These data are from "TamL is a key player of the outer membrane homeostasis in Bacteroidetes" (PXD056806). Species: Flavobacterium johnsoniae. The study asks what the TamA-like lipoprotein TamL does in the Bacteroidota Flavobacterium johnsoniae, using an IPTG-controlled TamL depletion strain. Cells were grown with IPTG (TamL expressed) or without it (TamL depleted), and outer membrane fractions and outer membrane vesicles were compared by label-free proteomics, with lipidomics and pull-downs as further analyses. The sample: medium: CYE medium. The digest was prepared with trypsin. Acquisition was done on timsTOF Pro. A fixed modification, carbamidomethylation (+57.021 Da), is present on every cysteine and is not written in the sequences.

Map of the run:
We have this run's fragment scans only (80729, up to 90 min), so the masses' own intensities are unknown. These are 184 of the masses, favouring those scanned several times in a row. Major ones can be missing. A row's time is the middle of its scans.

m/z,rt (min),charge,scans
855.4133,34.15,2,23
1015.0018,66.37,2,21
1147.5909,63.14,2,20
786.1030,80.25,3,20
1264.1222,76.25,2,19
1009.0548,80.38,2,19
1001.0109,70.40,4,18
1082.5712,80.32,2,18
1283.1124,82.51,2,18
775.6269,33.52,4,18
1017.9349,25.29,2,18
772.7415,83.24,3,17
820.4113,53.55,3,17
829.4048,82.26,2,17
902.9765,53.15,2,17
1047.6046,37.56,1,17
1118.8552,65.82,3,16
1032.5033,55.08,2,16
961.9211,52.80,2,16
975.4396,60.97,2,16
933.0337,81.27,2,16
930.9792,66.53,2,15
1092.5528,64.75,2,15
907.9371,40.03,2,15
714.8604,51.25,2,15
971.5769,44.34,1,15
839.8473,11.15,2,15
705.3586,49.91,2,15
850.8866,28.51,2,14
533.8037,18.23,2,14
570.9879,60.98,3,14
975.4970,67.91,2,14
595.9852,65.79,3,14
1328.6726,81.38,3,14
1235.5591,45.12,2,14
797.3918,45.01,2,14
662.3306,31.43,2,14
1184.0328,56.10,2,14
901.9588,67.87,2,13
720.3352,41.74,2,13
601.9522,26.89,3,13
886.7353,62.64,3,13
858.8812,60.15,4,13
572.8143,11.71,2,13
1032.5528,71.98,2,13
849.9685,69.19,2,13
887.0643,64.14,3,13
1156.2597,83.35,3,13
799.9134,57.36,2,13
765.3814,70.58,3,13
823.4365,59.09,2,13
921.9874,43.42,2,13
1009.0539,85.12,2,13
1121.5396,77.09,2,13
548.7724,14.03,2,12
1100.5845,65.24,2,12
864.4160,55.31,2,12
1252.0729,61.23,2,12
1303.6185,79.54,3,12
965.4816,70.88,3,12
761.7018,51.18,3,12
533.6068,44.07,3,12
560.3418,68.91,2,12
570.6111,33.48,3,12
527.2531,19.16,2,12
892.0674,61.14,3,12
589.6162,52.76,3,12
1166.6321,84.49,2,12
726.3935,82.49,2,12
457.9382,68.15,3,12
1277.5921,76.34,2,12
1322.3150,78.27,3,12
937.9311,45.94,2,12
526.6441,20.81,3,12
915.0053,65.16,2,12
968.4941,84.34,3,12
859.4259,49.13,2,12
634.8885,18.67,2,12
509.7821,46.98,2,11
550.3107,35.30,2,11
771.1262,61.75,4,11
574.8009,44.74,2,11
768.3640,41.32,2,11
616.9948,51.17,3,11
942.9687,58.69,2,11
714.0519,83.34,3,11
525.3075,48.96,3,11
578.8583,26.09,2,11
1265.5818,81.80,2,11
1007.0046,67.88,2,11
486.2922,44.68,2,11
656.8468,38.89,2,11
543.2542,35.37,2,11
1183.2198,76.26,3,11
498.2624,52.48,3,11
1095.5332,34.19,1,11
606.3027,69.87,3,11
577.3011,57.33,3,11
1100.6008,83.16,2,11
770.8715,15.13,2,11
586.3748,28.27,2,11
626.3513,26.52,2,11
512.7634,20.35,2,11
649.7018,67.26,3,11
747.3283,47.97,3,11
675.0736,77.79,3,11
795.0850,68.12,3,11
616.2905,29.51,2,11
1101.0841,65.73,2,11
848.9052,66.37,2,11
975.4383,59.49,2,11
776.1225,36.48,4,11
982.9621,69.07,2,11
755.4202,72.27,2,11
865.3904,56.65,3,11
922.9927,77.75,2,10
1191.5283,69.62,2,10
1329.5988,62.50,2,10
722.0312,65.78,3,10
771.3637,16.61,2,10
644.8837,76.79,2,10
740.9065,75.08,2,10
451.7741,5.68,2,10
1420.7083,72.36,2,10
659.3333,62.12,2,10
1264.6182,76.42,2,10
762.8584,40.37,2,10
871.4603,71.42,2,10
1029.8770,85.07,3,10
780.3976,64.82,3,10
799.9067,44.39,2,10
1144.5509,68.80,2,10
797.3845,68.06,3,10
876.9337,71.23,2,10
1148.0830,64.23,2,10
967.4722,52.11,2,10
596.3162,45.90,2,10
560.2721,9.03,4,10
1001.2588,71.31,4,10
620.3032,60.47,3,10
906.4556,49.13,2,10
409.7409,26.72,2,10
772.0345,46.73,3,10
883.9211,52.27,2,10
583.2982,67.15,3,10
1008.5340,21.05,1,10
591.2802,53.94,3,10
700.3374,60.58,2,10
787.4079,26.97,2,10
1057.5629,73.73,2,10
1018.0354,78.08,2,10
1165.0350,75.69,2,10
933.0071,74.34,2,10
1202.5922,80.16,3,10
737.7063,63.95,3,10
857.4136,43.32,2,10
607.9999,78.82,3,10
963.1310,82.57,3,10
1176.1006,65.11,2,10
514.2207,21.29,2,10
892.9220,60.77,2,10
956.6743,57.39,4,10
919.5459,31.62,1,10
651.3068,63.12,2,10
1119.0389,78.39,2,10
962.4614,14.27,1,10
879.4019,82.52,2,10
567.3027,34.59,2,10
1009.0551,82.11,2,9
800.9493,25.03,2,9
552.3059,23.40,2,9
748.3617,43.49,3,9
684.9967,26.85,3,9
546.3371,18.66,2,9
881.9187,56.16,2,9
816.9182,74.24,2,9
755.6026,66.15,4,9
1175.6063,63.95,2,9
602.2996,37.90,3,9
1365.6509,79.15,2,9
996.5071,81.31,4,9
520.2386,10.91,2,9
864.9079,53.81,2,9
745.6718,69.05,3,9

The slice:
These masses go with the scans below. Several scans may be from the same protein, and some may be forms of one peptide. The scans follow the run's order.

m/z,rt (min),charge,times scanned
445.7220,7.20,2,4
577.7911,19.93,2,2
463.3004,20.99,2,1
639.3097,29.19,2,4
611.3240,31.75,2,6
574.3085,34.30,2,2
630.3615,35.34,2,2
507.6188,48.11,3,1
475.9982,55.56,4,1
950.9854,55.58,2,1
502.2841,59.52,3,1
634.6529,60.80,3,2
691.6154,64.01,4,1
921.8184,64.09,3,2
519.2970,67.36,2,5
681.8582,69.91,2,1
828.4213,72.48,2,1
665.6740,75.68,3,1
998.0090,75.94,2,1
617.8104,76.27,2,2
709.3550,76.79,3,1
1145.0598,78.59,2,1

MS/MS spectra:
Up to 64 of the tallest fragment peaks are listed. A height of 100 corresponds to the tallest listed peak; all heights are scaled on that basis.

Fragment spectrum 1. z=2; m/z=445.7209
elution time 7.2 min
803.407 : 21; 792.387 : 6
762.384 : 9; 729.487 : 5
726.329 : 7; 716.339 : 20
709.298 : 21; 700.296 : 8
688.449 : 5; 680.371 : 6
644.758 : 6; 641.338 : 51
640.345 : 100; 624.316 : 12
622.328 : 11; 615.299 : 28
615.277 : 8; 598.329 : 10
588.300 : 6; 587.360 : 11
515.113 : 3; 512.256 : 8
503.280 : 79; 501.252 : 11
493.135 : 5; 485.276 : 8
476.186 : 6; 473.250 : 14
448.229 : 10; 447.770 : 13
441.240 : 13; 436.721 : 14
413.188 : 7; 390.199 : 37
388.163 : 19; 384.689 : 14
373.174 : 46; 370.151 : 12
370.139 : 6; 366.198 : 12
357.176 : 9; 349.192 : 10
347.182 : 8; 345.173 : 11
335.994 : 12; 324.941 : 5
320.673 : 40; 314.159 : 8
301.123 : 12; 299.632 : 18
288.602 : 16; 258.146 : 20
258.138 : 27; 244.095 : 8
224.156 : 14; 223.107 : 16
Rank 1: SYHLNEK
How sure: secure
Competing matches: none
From: Malate synthase (Fjoh_1738, A5FJ45)
Matched peaks: 223.11 -> a2+, 244.10 -> int(NE), 258.15 -> y2-H2O+, 299.63 -> b5-NH3++, 320.67 -> y5++, 357.18 -> int(LNE), 370.15 -> b3-H2O+, 373.17 -> y3-NH3+, 388.16 -> b3+, 390.20 -> y3+, 436.72 -> precursor-H2O++, 473.25 -> a4+, 485.28 -> y4-H2O+, 501.25 -> b4+, 503.28 -> y4+, 615.30 -> b5+, 622.33 -> y5-H2O+, 640.35 -> y5+, 726.33 -> b6-H2O+, 803.41 -> y6+

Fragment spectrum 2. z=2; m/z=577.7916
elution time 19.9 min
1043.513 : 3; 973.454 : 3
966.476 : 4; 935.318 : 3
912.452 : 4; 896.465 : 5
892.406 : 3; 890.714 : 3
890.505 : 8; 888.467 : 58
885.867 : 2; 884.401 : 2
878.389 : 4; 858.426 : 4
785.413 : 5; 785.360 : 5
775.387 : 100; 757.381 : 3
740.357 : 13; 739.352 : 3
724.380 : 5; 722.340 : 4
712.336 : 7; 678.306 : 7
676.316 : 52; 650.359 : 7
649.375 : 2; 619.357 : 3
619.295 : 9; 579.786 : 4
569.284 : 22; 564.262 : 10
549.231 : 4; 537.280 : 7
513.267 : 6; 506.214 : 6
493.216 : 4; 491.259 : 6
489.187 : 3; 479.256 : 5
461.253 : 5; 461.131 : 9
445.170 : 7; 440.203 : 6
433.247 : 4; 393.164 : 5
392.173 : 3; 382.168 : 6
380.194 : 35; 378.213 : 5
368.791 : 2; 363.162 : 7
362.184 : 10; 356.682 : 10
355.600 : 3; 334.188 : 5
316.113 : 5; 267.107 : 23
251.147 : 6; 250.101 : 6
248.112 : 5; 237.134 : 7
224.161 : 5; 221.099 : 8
Rank 1: EHIVGLNCGR
How sure: secure
Competing matches: none
From: Malate synthase (Fjoh_1738, A5FJ45)
Matched peaks: 267.11 -> b2+, 362.18 -> b3-H2O+, 380.19 -> b3+, 392.17 -> y3+, 461.25 -> b4-H2O+, 479.26 -> b4+, 489.19 -> y4-NH3+, 506.21 -> y4+, 513.27 -> y9++, 569.28 -> precursor-NH3++, 619.30 -> y5+, 649.38 -> b6+, 676.32 -> y6+, 775.39 -> y7+, 888.47 -> y8+

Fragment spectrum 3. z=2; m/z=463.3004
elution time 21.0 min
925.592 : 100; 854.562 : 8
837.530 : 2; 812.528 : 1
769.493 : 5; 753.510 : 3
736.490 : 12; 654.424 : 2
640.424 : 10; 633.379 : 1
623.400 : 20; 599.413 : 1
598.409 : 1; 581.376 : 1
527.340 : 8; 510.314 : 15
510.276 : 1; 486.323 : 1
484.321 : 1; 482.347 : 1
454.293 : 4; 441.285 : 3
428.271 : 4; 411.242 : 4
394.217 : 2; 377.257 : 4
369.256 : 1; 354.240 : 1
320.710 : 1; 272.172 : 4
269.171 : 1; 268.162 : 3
Rank 1: ATLIVRPR
How sure: secure
Competing matches: none
From: Malate synthase (Fjoh_1738, A5FJ45)
Matched peaks: 268.16 -> b3-H2O+, 272.17 -> y2+, 320.71 -> y5++, 377.26 -> y6++, 411.24 -> y3-NH3+, 428.27 -> y3+, 454.29 -> precursor-H2O++, 482.35 -> int(LIVR), 510.31 -> y4-NH3+, 527.34 -> y4+, 623.40 -> y5-NH3+, 640.42 -> y5+, 654.42 -> b6+, 736.49 -> y6-NH3+, 753.51 -> y6+, 837.53 -> y7-NH3+, 854.56 -> y7+, 925.59 -> precursor+

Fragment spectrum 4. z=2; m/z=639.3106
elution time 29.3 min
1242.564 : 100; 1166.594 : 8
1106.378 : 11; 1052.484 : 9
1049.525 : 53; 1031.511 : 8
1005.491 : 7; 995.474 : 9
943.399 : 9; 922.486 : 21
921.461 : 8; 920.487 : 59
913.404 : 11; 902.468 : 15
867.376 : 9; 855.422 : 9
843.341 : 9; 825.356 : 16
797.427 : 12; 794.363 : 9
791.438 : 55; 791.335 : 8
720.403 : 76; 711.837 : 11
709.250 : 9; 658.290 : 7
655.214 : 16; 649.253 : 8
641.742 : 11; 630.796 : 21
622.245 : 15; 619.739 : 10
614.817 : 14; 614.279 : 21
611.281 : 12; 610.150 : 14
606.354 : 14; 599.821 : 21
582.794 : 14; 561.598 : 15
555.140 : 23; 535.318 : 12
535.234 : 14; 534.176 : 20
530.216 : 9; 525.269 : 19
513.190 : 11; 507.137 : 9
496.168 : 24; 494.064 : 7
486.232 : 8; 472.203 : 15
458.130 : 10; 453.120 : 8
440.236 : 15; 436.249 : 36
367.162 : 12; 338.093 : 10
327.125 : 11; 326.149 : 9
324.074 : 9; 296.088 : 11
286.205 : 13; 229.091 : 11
Rank 1: NNEEANAVAFAK
How sure: secure
Competing matches: none
From: Malate synthase (Fjoh_1738, A5FJ45)
Matched peaks: 229.09 -> b2+, 436.25 -> y4+, 525.27 -> y10++, 535.32 -> y5+, 606.35 -> y6+, 630.80 -> precursor-NH3++, 720.40 -> y7+, 791.44 -> y8+, 902.47 -> y9-H2O+, 913.40 -> b9+, 920.49 -> y9+, 1031.51 -> y10-H2O+, 1049.53 -> y10+

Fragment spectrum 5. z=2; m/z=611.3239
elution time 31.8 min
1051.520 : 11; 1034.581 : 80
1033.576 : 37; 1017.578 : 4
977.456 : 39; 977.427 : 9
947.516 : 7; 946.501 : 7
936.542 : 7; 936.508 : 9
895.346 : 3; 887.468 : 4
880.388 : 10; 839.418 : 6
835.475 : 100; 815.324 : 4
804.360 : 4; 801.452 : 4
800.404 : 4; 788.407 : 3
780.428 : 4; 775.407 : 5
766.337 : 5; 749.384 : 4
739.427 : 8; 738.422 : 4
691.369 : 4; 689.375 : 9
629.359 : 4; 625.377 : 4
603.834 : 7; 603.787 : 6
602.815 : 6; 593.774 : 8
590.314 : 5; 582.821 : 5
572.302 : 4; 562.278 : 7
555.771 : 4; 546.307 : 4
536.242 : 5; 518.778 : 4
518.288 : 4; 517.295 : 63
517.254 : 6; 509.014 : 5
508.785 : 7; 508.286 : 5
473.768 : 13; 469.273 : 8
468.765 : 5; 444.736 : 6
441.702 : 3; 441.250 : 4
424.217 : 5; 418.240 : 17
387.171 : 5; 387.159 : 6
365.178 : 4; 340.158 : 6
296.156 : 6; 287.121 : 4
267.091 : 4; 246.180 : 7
Rank 1: GMPTPNQIHVK
How sure: secure
Competing matches: none
From: Malate synthase (Fjoh_1738, A5FJ45)
Matched peaks: 246.18 -> y2+, 340.16 -> int(PNQ), 387.17 -> b4+, 418.24 -> y7++, 468.77 -> y8++, 508.29 -> y9-H2O++, 508.79 -> y9-NH3++, 517.30 -> y9++, 582.82 -> y10++, 602.82 -> precursor-NH3++, 689.38 -> int(PNQIHV), 738.42 -> y6+, 835.48 -> y7+, 839.42 -> b8+, 936.54 -> y8+, 1033.58 -> y9+

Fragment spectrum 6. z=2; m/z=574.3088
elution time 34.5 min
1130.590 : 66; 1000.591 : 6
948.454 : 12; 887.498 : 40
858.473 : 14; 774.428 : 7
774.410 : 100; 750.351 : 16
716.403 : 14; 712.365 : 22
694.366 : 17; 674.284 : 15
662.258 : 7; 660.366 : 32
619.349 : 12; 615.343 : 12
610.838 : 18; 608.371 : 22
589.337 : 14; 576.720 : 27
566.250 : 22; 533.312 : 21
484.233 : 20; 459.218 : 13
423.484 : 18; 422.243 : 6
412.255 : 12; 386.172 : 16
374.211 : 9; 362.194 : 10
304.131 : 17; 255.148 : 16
Rank 1: M[Oxidation]IINALNSGAK
How sure: secure
Competing matches: none
From: Malate synthase (Fjoh_1738, A5FJ45)
Matched peaks: 374.21 -> b3+, 412.26 -> int(IINA), 459.22 -> y5-NH3+, 589.34 -> y6+, 660.37 -> y7+, 774.41 -> y8+, 887.50 -> y9+, 1000.59 -> y10+

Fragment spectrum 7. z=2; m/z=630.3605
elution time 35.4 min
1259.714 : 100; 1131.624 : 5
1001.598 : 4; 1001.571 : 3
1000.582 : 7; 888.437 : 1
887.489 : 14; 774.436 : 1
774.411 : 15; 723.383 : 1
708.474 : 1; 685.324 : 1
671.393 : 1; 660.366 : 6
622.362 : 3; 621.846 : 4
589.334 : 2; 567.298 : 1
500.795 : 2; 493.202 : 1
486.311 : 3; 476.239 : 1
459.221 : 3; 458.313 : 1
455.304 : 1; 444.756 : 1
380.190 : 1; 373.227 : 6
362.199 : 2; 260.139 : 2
Relative to scan 6, the neutral mass is about 112.10 Da heavier. Shared peaks include scan 6's y6+, y7+, y8+, y9+ and y10+. Moved by the same mass: that scan's b3+ to 486.31 (b4+ here).
Rank 1: KMIINALNSGAK
How sure: secure
Competing matches: none
From: Malate synthase (Fjoh_1738, A5FJ45)
Matched peaks: 260.14 -> b2+, 362.20 -> y4+, 373.23 -> b3+, 458.31 -> a4+, 459.22 -> y5-NH3+, 476.24 -> y5+, 486.31 -> b4+, 500.80 -> y10++, 589.33 -> y6+, 621.85 -> precursor-NH3++, 660.37 -> y7+, 671.39 -> b6+, 774.41 -> y8+, 887.49 -> y9+, 1000.58 -> y10+, 1131.62 -> y11+, 1259.71 -> precursor+

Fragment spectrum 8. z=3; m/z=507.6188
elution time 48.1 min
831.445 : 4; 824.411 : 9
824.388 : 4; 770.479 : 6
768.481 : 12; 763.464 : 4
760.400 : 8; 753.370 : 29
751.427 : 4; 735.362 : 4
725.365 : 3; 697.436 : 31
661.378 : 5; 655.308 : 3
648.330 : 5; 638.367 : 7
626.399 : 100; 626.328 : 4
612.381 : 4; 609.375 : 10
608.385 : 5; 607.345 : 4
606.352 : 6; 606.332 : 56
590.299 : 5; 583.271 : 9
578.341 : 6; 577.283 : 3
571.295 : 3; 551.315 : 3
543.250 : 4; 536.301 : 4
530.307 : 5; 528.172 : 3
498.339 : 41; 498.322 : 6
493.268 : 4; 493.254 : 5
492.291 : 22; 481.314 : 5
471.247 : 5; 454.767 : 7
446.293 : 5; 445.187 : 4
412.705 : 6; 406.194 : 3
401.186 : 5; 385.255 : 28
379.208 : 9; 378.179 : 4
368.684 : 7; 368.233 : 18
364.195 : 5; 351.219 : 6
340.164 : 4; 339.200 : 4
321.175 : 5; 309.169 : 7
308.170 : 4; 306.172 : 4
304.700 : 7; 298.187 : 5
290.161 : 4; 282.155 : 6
Rank 1: GIHAIGGM[Oxidation]AAQIPIR
How sure: secure
Competing matches: none
From: Malate synthase (Fjoh_1738, A5FJ45)
Matched peaks: 290.16 -> b3-H2O+, 308.17 -> b3+, 339.20 -> int(QIP), 368.23 -> y3-NH3+, 379.21 -> b4+, 385.26 -> y3+, 412.71 -> b9++, 481.31 -> y4-NH3+, 492.29 -> b5+, 498.34 -> y4+, 578.34 -> a7+, 606.33 -> b7+, 607.35 -> y12++, 609.38 -> y5-NH3+, 626.40 -> y5+, 697.44 -> y6+, 735.36 -> b8-H2O+, 753.37 -> b8+, 768.48 -> y7+, 824.41 -> b9+, 831.45 -> b10-CH4SO+

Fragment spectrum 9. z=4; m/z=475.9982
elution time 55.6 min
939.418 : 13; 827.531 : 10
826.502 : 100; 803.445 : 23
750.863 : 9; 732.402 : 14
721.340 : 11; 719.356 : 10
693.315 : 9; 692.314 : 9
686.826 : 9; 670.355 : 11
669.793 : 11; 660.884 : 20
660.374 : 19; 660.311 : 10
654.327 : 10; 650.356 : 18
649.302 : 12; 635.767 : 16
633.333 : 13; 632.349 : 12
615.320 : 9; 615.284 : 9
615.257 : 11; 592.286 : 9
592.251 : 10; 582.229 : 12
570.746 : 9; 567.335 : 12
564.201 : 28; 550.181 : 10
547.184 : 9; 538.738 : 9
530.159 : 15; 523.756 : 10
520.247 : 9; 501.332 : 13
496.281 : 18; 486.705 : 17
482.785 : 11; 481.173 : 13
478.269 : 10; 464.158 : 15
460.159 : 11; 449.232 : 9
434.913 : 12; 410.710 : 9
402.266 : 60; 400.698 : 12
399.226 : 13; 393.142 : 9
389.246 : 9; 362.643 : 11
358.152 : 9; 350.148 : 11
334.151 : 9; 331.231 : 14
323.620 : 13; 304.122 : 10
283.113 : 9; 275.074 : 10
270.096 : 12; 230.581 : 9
Rank 1: NGHDGTWVAHPDLVAIAK
How sure: probable
Competing matches: none
From: Malate synthase (Fjoh_1738, A5FJ45)
Matched peaks: 331.23 -> y3+, 402.27 -> y4+, 464.16 -> b5-NH3+, 481.17 -> b5+, 501.33 -> y5+, 564.20 -> b6-H2O+, 567.34 -> y11++, 582.23 -> b6+, 635.77 -> b12-NH3++, 660.37 -> y12++, 692.31 -> b13-NH3++, 826.50 -> y8+

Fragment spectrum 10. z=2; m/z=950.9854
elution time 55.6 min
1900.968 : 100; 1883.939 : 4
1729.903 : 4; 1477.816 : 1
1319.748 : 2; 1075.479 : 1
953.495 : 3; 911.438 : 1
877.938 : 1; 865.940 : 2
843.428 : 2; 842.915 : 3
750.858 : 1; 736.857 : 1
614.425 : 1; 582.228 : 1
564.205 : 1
Rank 1: NGHDGTWVAHPDLVAIAK
How sure: probable
Competing matches: none
From: Malate synthase (Fjoh_1738, A5FJ45)
Matched peaks: 582.23 -> b6+, 614.43 -> y6+, 877.94 -> b17++, 1075.48 -> b10+, 1319.75 -> y12+, 1477.82 -> y14+, 1729.90 -> y16+, 1900.97 -> precursor+

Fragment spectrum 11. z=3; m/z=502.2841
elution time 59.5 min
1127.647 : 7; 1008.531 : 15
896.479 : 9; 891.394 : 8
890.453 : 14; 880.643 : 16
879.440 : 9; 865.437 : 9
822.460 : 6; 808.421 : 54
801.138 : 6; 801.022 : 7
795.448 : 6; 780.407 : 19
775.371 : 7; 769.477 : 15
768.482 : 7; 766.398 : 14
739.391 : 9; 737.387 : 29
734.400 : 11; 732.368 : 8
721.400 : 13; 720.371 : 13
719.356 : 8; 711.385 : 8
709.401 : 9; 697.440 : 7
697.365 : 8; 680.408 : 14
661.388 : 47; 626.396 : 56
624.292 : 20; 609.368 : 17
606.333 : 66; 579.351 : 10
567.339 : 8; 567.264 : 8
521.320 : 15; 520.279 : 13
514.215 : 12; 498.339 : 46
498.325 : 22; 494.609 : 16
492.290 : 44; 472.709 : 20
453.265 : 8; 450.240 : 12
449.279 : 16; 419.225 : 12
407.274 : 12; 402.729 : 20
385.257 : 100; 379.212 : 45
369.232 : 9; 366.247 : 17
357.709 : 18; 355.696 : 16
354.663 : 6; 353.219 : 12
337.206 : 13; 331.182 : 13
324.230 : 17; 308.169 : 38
Relative to scan 8, this peptide measures about 16.00 Da lighter. Recurring here: that scan's b4+, b5+, b7+, y3+, y4+, y5+, y6+ and y7+. Moved by the same mass: that scan's b9+ to 808.42.
Rank 1: GIHAIGGMAAQIPIR
How sure: secure
Competing matches: none
From: Malate synthase (Fjoh_1738, A5FJ45)
Matched peaks: 308.17 -> b3+, 324.23 -> int(IPI), 379.21 -> b4+, 385.26 -> y3+, 492.29 -> b5+, 498.34 -> y4+, 606.33 -> b7+, 609.37 -> y5-NH3+, 626.40 -> y5+, 680.41 -> y6-NH3+, 697.44 -> y6+, 719.36 -> b8-H2O+, 737.39 -> b8+, 768.48 -> y7+, 808.42 -> b9+, 879.44 -> b10+

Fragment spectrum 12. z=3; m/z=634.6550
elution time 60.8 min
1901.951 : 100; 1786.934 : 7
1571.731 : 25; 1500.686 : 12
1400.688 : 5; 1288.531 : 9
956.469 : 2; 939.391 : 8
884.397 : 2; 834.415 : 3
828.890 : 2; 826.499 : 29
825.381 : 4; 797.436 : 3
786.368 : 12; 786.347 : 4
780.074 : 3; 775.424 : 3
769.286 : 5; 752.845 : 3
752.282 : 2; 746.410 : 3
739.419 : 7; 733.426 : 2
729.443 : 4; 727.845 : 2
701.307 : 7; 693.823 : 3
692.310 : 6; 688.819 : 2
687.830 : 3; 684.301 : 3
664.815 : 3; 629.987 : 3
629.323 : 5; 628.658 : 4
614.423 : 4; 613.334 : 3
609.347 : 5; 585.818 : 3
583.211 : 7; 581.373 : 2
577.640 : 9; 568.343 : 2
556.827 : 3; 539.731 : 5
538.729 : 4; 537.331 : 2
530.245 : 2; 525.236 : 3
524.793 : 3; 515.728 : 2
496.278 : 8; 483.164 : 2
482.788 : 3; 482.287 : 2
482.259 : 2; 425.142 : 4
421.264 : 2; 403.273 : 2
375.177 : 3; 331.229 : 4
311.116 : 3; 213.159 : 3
Compared with scan 9, the neutral mass is about 0.98 Da heavier. Recurring here: scan 9's y3+ and y8+. Shifted by that mass: that scan's b6+ to 583.21.
Rank 1: N[Deamidated]GHDGTWVAHPDLVAIAK
How sure: probable
Competing matches: none
From: Malate synthase (Fjoh_1738, A5FJ45)
Matched peaks: 213.16 -> int(LV), 331.23 -> y3+, 425.14 -> b4+, 482.29 -> y9++, 496.28 -> int(PDLVA), 538.73 -> b10++, 583.21 -> b6+, 614.42 -> y6+, 628.66 -> precursor-H2O+++, 692.31 -> b13-H2O++, 701.31 -> b13++, 729.44 -> y7+, 739.42 -> y14++, 769.29 -> b7+, 786.37 -> b15++, 826.50 -> y8+, 939.39 -> b9+, 1288.53 -> b12+, 1500.69 -> b14+, 1571.73 -> b15+, 1786.93 -> y17+, 1901.95 -> precursor+

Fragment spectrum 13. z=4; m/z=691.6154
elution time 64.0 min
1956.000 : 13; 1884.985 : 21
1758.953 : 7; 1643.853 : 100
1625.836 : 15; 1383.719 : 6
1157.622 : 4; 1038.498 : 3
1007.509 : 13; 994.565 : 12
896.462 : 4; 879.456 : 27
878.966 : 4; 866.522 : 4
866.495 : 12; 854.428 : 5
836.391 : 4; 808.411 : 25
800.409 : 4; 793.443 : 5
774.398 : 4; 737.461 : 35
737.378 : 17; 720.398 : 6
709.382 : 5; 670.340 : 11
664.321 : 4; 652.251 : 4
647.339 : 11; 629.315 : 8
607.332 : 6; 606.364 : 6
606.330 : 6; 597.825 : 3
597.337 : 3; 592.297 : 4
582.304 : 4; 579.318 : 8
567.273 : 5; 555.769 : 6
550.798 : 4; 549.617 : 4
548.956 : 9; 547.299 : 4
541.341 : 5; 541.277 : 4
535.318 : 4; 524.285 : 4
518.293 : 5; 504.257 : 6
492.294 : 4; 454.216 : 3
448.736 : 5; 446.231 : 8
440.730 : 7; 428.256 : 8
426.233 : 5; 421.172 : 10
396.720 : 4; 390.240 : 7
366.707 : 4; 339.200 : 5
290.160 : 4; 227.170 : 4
Relative to scan 11, the neutral mass is about 1258.60 Da heavier. Recurring here: that scan's b5+, b7+, b8+, b9+ and b10+. Shifted by that mass: scan 11's y3+ to 1643.85 (y15+ here), y5+ to 1884.99 (y17+ here).
Rank 1: GIHAIGGMAAQIPIRNNEEANAVAFAK
How sure: probable
Competing matches: none
From: Malate synthase (Fjoh_1738, A5FJ45)
Matched peaks: 290.16 -> b3-H2O+, 339.20 -> int(QIP), 492.29 -> b5+, 504.26 -> b11++, 518.29 -> y5-NH3+, 535.32 -> y5+, 606.33 -> b7+, 606.36 -> y6+, 709.38 -> a8+, 720.40 -> y7+, 737.38 -> b8+, 800.41 -> b24+++, 808.41 -> b9+, 878.97 -> y16++, 879.46 -> b10+, 1007.51 -> b11+, 1625.84 -> y15-H2O+, 1643.85 -> y15+, 1884.99 -> y17+, 1956.00 -> y18+

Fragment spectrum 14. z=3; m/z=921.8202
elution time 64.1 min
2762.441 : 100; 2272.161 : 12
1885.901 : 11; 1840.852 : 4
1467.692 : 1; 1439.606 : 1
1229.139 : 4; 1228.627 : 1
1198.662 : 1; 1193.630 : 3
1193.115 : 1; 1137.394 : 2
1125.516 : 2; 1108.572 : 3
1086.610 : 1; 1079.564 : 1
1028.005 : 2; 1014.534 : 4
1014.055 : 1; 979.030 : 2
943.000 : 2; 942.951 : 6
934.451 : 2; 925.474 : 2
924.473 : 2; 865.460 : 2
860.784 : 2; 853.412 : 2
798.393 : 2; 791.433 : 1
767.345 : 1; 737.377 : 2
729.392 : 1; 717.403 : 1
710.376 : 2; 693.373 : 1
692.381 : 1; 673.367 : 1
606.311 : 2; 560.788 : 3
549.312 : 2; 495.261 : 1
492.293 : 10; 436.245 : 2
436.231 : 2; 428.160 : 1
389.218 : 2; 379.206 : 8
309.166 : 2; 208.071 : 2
Relative to scan 11, this peptide measures about 1258.61 Da heavier. The peaks in common include that scan's b4+, b5+ and b8+.
Rank 1: GIHAIGGMAAQIPIRNNEEANAVAFAK
How sure: probable
Competing matches: none
From: Malate synthase (Fjoh_1738, A5FJ45)
Matched peaks: 379.21 -> b4+, 492.29 -> b5+, 495.26 -> b11-H2O++, 549.31 -> b6+, 737.38 -> b8+, 791.43 -> y8+, 943.00 -> y17++, 1014.06 -> y19++, 1079.56 -> b21++, 1193.12 -> y23++, 1228.63 -> y24++, 2272.16 -> y22+

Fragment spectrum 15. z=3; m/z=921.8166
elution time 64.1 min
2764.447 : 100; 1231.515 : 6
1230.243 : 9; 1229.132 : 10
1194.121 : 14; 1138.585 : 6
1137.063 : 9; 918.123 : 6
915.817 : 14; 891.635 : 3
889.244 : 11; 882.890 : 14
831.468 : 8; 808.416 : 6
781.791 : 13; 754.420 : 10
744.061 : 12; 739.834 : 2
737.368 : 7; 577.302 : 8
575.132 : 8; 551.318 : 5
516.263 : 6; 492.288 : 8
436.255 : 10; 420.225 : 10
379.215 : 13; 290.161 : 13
The same neutral mass as scan 13, at another charge and at about the same time. The peaks in common include scan 13's b5+, b8+ and b9+.
Rank 1: GIHAIGGMAAQIPIRNNEEANAVAFAK
How sure: uncertain
Competing matches: none
From: Malate synthase (Fjoh_1738, A5FJ45), if the peptide is right
Matched peaks: 290.16 -> b3-H2O+, 379.22 -> b4+, 436.26 -> y4+, 492.29 -> b5+, 516.26 -> y10-H2O++, 737.37 -> b8+, 808.42 -> b9+, 915.82 -> precursor-H2O+++

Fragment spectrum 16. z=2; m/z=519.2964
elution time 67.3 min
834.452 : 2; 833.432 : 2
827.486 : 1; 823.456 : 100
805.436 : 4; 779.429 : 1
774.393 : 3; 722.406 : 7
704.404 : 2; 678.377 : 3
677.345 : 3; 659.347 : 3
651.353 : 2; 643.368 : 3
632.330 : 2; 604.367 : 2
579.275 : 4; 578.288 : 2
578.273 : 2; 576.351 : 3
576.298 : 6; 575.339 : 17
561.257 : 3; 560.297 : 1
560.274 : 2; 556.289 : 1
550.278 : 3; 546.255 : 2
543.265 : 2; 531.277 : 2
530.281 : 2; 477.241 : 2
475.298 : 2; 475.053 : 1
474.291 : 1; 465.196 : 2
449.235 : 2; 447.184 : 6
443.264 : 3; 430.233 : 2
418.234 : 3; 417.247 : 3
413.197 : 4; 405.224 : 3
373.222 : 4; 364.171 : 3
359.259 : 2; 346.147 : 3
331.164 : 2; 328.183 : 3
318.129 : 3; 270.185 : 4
Rank 1: TITFTDLVK
How sure: secure
Competing matches: none
From: Malate synthase (Fjoh_1738, A5FJ45)
Matched peaks: 465.20 -> int(TFTD), 474.29 -> y4+, 575.34 -> y5+, 722.41 -> y6+, 805.44 -> y7-H2O+, 823.46 -> y7+

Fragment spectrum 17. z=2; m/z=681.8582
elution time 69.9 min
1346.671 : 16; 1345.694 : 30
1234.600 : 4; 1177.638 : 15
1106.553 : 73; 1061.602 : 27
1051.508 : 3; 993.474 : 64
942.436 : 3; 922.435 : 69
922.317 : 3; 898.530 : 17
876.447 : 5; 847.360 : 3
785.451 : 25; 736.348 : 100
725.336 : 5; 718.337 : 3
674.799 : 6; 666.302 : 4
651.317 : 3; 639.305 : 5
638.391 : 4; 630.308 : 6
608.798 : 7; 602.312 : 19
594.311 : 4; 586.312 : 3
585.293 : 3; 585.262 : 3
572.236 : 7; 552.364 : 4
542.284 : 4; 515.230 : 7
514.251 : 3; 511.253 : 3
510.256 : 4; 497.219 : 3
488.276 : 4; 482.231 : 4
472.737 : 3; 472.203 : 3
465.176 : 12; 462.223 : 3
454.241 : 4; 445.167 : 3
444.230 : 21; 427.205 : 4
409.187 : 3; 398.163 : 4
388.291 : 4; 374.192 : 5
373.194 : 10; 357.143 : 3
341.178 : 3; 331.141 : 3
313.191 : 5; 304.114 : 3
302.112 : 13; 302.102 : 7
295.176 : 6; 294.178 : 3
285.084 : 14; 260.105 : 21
Rank 1: WDYIFSYIKK
How sure: secure
Competing matches: none
From: Malate synthase (Fjoh_1738, A5FJ45)
Matched peaks: 302.11 -> b2+, 388.29 -> y3+, 465.18 -> b3+, 608.80 -> b9++, 638.39 -> y5+, 725.34 -> b5+, 785.45 -> y6+, 898.53 -> y7+, 1061.60 -> y8+

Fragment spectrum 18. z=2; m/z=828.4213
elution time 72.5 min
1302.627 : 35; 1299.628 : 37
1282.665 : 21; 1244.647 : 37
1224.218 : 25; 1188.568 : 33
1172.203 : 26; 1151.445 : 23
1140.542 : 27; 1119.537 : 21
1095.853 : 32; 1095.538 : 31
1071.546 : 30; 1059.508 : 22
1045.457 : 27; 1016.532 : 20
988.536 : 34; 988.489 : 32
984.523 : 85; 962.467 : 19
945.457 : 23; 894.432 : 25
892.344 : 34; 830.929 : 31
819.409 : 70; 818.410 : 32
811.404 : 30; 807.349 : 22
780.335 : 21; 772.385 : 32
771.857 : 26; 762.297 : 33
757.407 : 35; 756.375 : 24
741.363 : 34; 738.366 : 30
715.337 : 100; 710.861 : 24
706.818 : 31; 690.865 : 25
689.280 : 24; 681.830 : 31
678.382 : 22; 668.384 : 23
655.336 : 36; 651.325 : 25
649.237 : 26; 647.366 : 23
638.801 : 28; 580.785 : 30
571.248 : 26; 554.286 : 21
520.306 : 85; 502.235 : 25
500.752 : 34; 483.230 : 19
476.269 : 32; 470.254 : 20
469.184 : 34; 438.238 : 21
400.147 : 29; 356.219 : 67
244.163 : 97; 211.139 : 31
Rank 1: LLENNSGPYFYIPK as its M+1 isotope
How sure: uncertain
Competing matches: LLENN[Deamidated]SGPYFYIPK [outside chance]; LLEN[Deamidated]NSGPYFYIPK [outside chance]
From: Malate synthase (Fjoh_1738, A5FJ45)
Matched peaks (top candidate): 244.16 -> y2+, 356.22 -> b3+, 470.25 -> b4+, 520.31 -> y4+, 571.25 -> int(PYFY), 819.41 -> precursor-NH3++, 984.52 -> y8+, 988.49 -> b9+, 1071.55 -> y9+, 1299.63 -> y11+

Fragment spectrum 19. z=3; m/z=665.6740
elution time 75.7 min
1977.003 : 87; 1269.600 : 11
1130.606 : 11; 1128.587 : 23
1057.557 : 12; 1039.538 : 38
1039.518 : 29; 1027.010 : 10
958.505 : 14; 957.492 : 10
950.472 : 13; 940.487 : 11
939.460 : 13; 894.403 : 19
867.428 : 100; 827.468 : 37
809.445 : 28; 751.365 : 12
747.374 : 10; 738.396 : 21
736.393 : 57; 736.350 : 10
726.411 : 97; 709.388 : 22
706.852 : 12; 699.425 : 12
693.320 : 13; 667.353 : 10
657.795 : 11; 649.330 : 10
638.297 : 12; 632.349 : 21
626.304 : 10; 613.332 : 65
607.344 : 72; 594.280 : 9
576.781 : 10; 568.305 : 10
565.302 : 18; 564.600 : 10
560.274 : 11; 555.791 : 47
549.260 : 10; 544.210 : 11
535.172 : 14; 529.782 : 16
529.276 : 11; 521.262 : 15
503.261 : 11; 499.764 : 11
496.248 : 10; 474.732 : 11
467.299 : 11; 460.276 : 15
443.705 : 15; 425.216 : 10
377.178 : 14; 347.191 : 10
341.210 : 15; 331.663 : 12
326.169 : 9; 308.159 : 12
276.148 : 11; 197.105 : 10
Rank 1: KNQLEITETAMEFLAEK
How sure: secure
Competing matches: none
From: Malate synthase (Fjoh_1738, A5FJ45)
Matched peaks: 347.19 -> y3+, 425.22 -> y7-H2O++, 460.28 -> y4+, 529.28 -> b9++, 555.79 -> b10-H2O++, 607.34 -> y5+, 613.33 -> b5+, 626.30 -> y11-H2O++, 709.39 -> b6-NH3+, 726.41 -> b6+, 736.39 -> y6+, 747.37 -> y13-H2O++, 809.45 -> b7-H2O+, 827.47 -> b7+, 867.43 -> y7+, 939.46 -> b8-NH3+, 1039.52 -> y9+, 1039.54 -> b9-H2O+, 1057.56 -> b9+, 1128.59 -> b10+, 1269.60 -> y11+

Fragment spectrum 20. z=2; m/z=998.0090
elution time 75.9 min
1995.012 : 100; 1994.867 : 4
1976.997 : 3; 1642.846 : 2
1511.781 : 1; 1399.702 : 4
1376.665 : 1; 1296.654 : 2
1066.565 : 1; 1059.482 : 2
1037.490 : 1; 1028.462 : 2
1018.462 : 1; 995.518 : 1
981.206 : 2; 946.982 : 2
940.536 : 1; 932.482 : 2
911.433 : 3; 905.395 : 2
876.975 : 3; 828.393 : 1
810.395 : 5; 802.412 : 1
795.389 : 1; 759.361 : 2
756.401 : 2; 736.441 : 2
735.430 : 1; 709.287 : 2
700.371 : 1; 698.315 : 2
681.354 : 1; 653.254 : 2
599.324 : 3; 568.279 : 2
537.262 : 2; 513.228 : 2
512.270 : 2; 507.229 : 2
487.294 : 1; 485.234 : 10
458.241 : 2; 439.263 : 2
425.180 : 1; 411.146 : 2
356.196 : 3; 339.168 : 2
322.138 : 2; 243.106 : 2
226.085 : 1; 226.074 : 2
Rank 1: NQLEITETAMEFLAEKK
How sure: probable
Competing matches: none
From: Malate synthase (Fjoh_1738, A5FJ45)
Matched peaks: 226.09 -> b2-NH3+, 243.11 -> b2+, 339.17 -> b3-NH3+, 356.20 -> b3+, 485.23 -> b4+, 681.35 -> b6-H2O+, 735.43 -> y6+, 810.40 -> b7-H2O+, 876.98 -> y15++, 911.43 -> b8-H2O+, 932.48 -> y16-NH3++, 995.52 -> y8+, 1066.57 -> y9+, 1296.65 -> y11+, 1995.01 -> precursor+

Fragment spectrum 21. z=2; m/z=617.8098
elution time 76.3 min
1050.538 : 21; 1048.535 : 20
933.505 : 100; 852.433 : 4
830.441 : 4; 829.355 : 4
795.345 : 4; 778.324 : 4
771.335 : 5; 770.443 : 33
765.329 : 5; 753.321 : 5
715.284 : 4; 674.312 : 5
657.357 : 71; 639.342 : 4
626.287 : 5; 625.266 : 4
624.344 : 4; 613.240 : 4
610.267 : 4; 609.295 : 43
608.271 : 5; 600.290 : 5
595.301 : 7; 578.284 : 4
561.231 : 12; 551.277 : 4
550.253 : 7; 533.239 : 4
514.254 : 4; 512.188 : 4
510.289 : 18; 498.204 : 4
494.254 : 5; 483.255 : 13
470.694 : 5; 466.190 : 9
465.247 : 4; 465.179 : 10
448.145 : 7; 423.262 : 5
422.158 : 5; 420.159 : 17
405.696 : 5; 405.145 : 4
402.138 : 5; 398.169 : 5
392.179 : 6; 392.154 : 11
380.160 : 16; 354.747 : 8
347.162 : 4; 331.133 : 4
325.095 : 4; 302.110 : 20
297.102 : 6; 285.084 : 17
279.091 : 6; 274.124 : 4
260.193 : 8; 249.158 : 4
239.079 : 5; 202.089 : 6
Relative to scan 17, the neutral mass is about 128.10 Da lighter. The peaks in common include that scan's b2+ and b3+. Moved by the same mass: that scan's y3+ to 260.19 (y2+ here), y5+ to 510.29 (y4+ here), y6+ to 657.36 (y5+ here), y7+ to 770.44 (y6+ here), y8+ to 933.51 (y7+ here).
Rank 1: WDYIFSYIK
How sure: secure
Competing matches: none
From: Malate synthase (Fjoh_1738, A5FJ45)
Matched peaks: 260.19 -> y2+, 302.11 -> b2+, 380.16 -> int(FSY-H2O), 392.18 -> int(DYI), 398.17 -> int(FSY), 423.26 -> y3+, 465.18 -> b3+, 510.29 -> y4+, 609.30 -> precursor-NH3++, 639.34 -> y5-H2O+, 657.36 -> y5+, 770.44 -> y6+, 933.51 -> y7+, 1048.54 -> y8+

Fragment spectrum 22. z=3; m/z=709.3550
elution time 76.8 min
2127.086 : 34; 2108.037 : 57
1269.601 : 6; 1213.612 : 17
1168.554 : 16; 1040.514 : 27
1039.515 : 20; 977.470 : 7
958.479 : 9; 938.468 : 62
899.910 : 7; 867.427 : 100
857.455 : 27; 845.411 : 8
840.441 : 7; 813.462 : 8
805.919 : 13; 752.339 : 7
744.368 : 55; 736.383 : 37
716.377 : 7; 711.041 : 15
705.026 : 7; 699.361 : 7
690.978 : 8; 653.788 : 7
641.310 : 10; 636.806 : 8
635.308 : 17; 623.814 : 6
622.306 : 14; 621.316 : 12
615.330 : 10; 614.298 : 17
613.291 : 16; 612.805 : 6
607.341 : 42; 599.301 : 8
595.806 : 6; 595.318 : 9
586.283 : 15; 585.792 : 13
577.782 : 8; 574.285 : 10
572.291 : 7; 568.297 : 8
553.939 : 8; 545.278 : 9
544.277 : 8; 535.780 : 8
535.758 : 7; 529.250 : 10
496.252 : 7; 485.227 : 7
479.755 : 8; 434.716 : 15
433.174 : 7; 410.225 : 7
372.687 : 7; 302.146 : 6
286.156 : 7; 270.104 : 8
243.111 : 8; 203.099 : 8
Relative to scan 19, the neutral mass is about 131.04 Da heavier. Recurring here: that scan's y5+, y6+, y7+, y9+ and y11+. Shifted by that mass: scan 19's b5+ to 744.37 (b6+ here), b6+ to 857.46 (b7+ here).
Rank 1: MKNQLEITETAMEFLAEK
How sure: secure
Competing matches: none
From: Malate synthase (Fjoh_1738, A5FJ45)
Matched peaks: 243.11 -> b2-NH3+, 372.69 -> b6++, 433.17 -> int(ETAM), 479.76 -> b8++, 485.23 -> b4-NH3+, 535.76 -> b9-NH3++, 544.28 -> b9++, 585.79 -> b10-H2O++, 586.28 -> b10-NH3++, 607.34 -> y5+, 615.33 -> b5+, 621.32 -> b11-H2O++, 635.31 -> y11++, 716.38 -> a6+, 736.38 -> y6+, 744.37 -> b6+, 840.44 -> b7-NH3+, 857.46 -> b7+, 867.43 -> y7+, 938.47 -> y8+, 1039.52 -> y9+, 1168.55 -> y10+, 1269.60 -> y11+

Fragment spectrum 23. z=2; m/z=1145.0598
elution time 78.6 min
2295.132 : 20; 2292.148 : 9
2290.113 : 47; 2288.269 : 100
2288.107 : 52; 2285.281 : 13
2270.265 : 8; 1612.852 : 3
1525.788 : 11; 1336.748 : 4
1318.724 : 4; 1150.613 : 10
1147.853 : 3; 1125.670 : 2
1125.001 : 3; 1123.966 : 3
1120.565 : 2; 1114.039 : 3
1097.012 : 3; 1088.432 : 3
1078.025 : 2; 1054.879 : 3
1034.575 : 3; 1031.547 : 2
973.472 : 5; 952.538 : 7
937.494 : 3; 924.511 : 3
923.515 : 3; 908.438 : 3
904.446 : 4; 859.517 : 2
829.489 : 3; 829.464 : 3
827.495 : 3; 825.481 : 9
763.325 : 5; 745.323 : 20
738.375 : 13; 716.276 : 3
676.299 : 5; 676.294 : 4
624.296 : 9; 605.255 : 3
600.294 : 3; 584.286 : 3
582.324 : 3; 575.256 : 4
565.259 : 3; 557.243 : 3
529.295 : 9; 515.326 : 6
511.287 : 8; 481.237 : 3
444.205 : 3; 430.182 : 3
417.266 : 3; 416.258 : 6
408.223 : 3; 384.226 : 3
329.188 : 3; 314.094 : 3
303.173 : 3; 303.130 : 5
Rank 1: DQVTMTSPFMSAYSNLVIQR as its M+1 isotope
How sure: secure
Competing matches: none
From: Malate synthase (Fjoh_1738, A5FJ45)
Matched peaks: 303.17 -> y2+, 416.26 -> y3+, 444.21 -> b4+, 515.33 -> y4+, 557.24 -> b5-H2O+, 676.30 -> b6+, 745.32 -> b7-H2O+, 763.33 -> b7+, 829.49 -> y7+, 973.47 -> y17++, 1078.03 -> y19-H2O++, 1150.61 -> y10+, 1525.79 -> y13+

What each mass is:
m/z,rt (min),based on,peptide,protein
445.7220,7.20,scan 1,SYHLNEK,Malate synthase (A5FJ45)
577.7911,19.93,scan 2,EHIVGLNCGR,Malate synthase (A5FJ45)
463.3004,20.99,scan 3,ATLIVRPR,Malate synthase (A5FJ45)
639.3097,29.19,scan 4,NNEEANAVAFAK,Malate synthase (A5FJ45)
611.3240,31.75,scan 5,GMPTPNQIHVK,Malate synthase (A5FJ45)
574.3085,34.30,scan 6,M[Oxidation]IINALNSGAK,Malate synthase (A5FJ45)
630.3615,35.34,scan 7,KMIINALNSGAK,Malate synthase (A5FJ45)
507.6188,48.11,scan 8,GIHAIGGM[Oxidation]AAQIPIR,Malate synthase (A5FJ45)
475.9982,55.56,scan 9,NGHDGTWVAHPDLVAIAK,Malate synthase (A5FJ45)
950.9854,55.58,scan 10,NGHDGTWVAHPDLVAIAK,Malate synthase (A5FJ45)
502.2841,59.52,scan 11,GIHAIGGMAAQIPIR,Malate synthase (A5FJ45)
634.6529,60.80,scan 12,N[Deamidated]GHDGTWVAHPDLVAIAK,Malate synthase (A5FJ45)
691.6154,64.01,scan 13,GIHAIGGMAAQIPIRNNEEANAVAFAK,Malate synthase (A5FJ45)
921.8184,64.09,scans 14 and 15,GIHAIGGMAAQIPIRNNEEANAVAFAK,Malate synthase (A5FJ45)
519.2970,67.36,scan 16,TITFTDLVK,Malate synthase (A5FJ45)
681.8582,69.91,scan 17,WDYIFSYIKK,Malate synthase (A5FJ45)
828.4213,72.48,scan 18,LLENNSGPYFYIPK as its M+1 isotope (modification uncertain),Malate synthase (A5FJ45)
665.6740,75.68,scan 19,KNQLEITETAMEFLAEK,Malate synthase (A5FJ45)
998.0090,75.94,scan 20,NQLEITETAMEFLAEKK,Malate synthase (A5FJ45)
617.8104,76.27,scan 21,WDYIFSYIK,Malate synthase (A5FJ45)
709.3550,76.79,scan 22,MKNQLEITETAMEFLAEK,Malate synthase (A5FJ45)
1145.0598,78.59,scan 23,DQVTMTSPFMSAYSNLVIQR as its M+1 isotope,Malate synthase (A5FJ45)

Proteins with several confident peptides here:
- Scans 1, 2, 3, 4, 5, 6, 7, 8, 9, 10, 11, 12, 13, 14, 16, 17, 18, 19, 20, 21, 22 and 23: 18 peptides of Malate synthase (Fjoh_1738, A5FJ45). These scans cover residues 8-26, 109-120, 151-159, 162-168, 170-177, 211-224, 276-295, 308-327, 332-358, 369-386 and 392-402 of its 540 residues. Scan 15 may belong here too.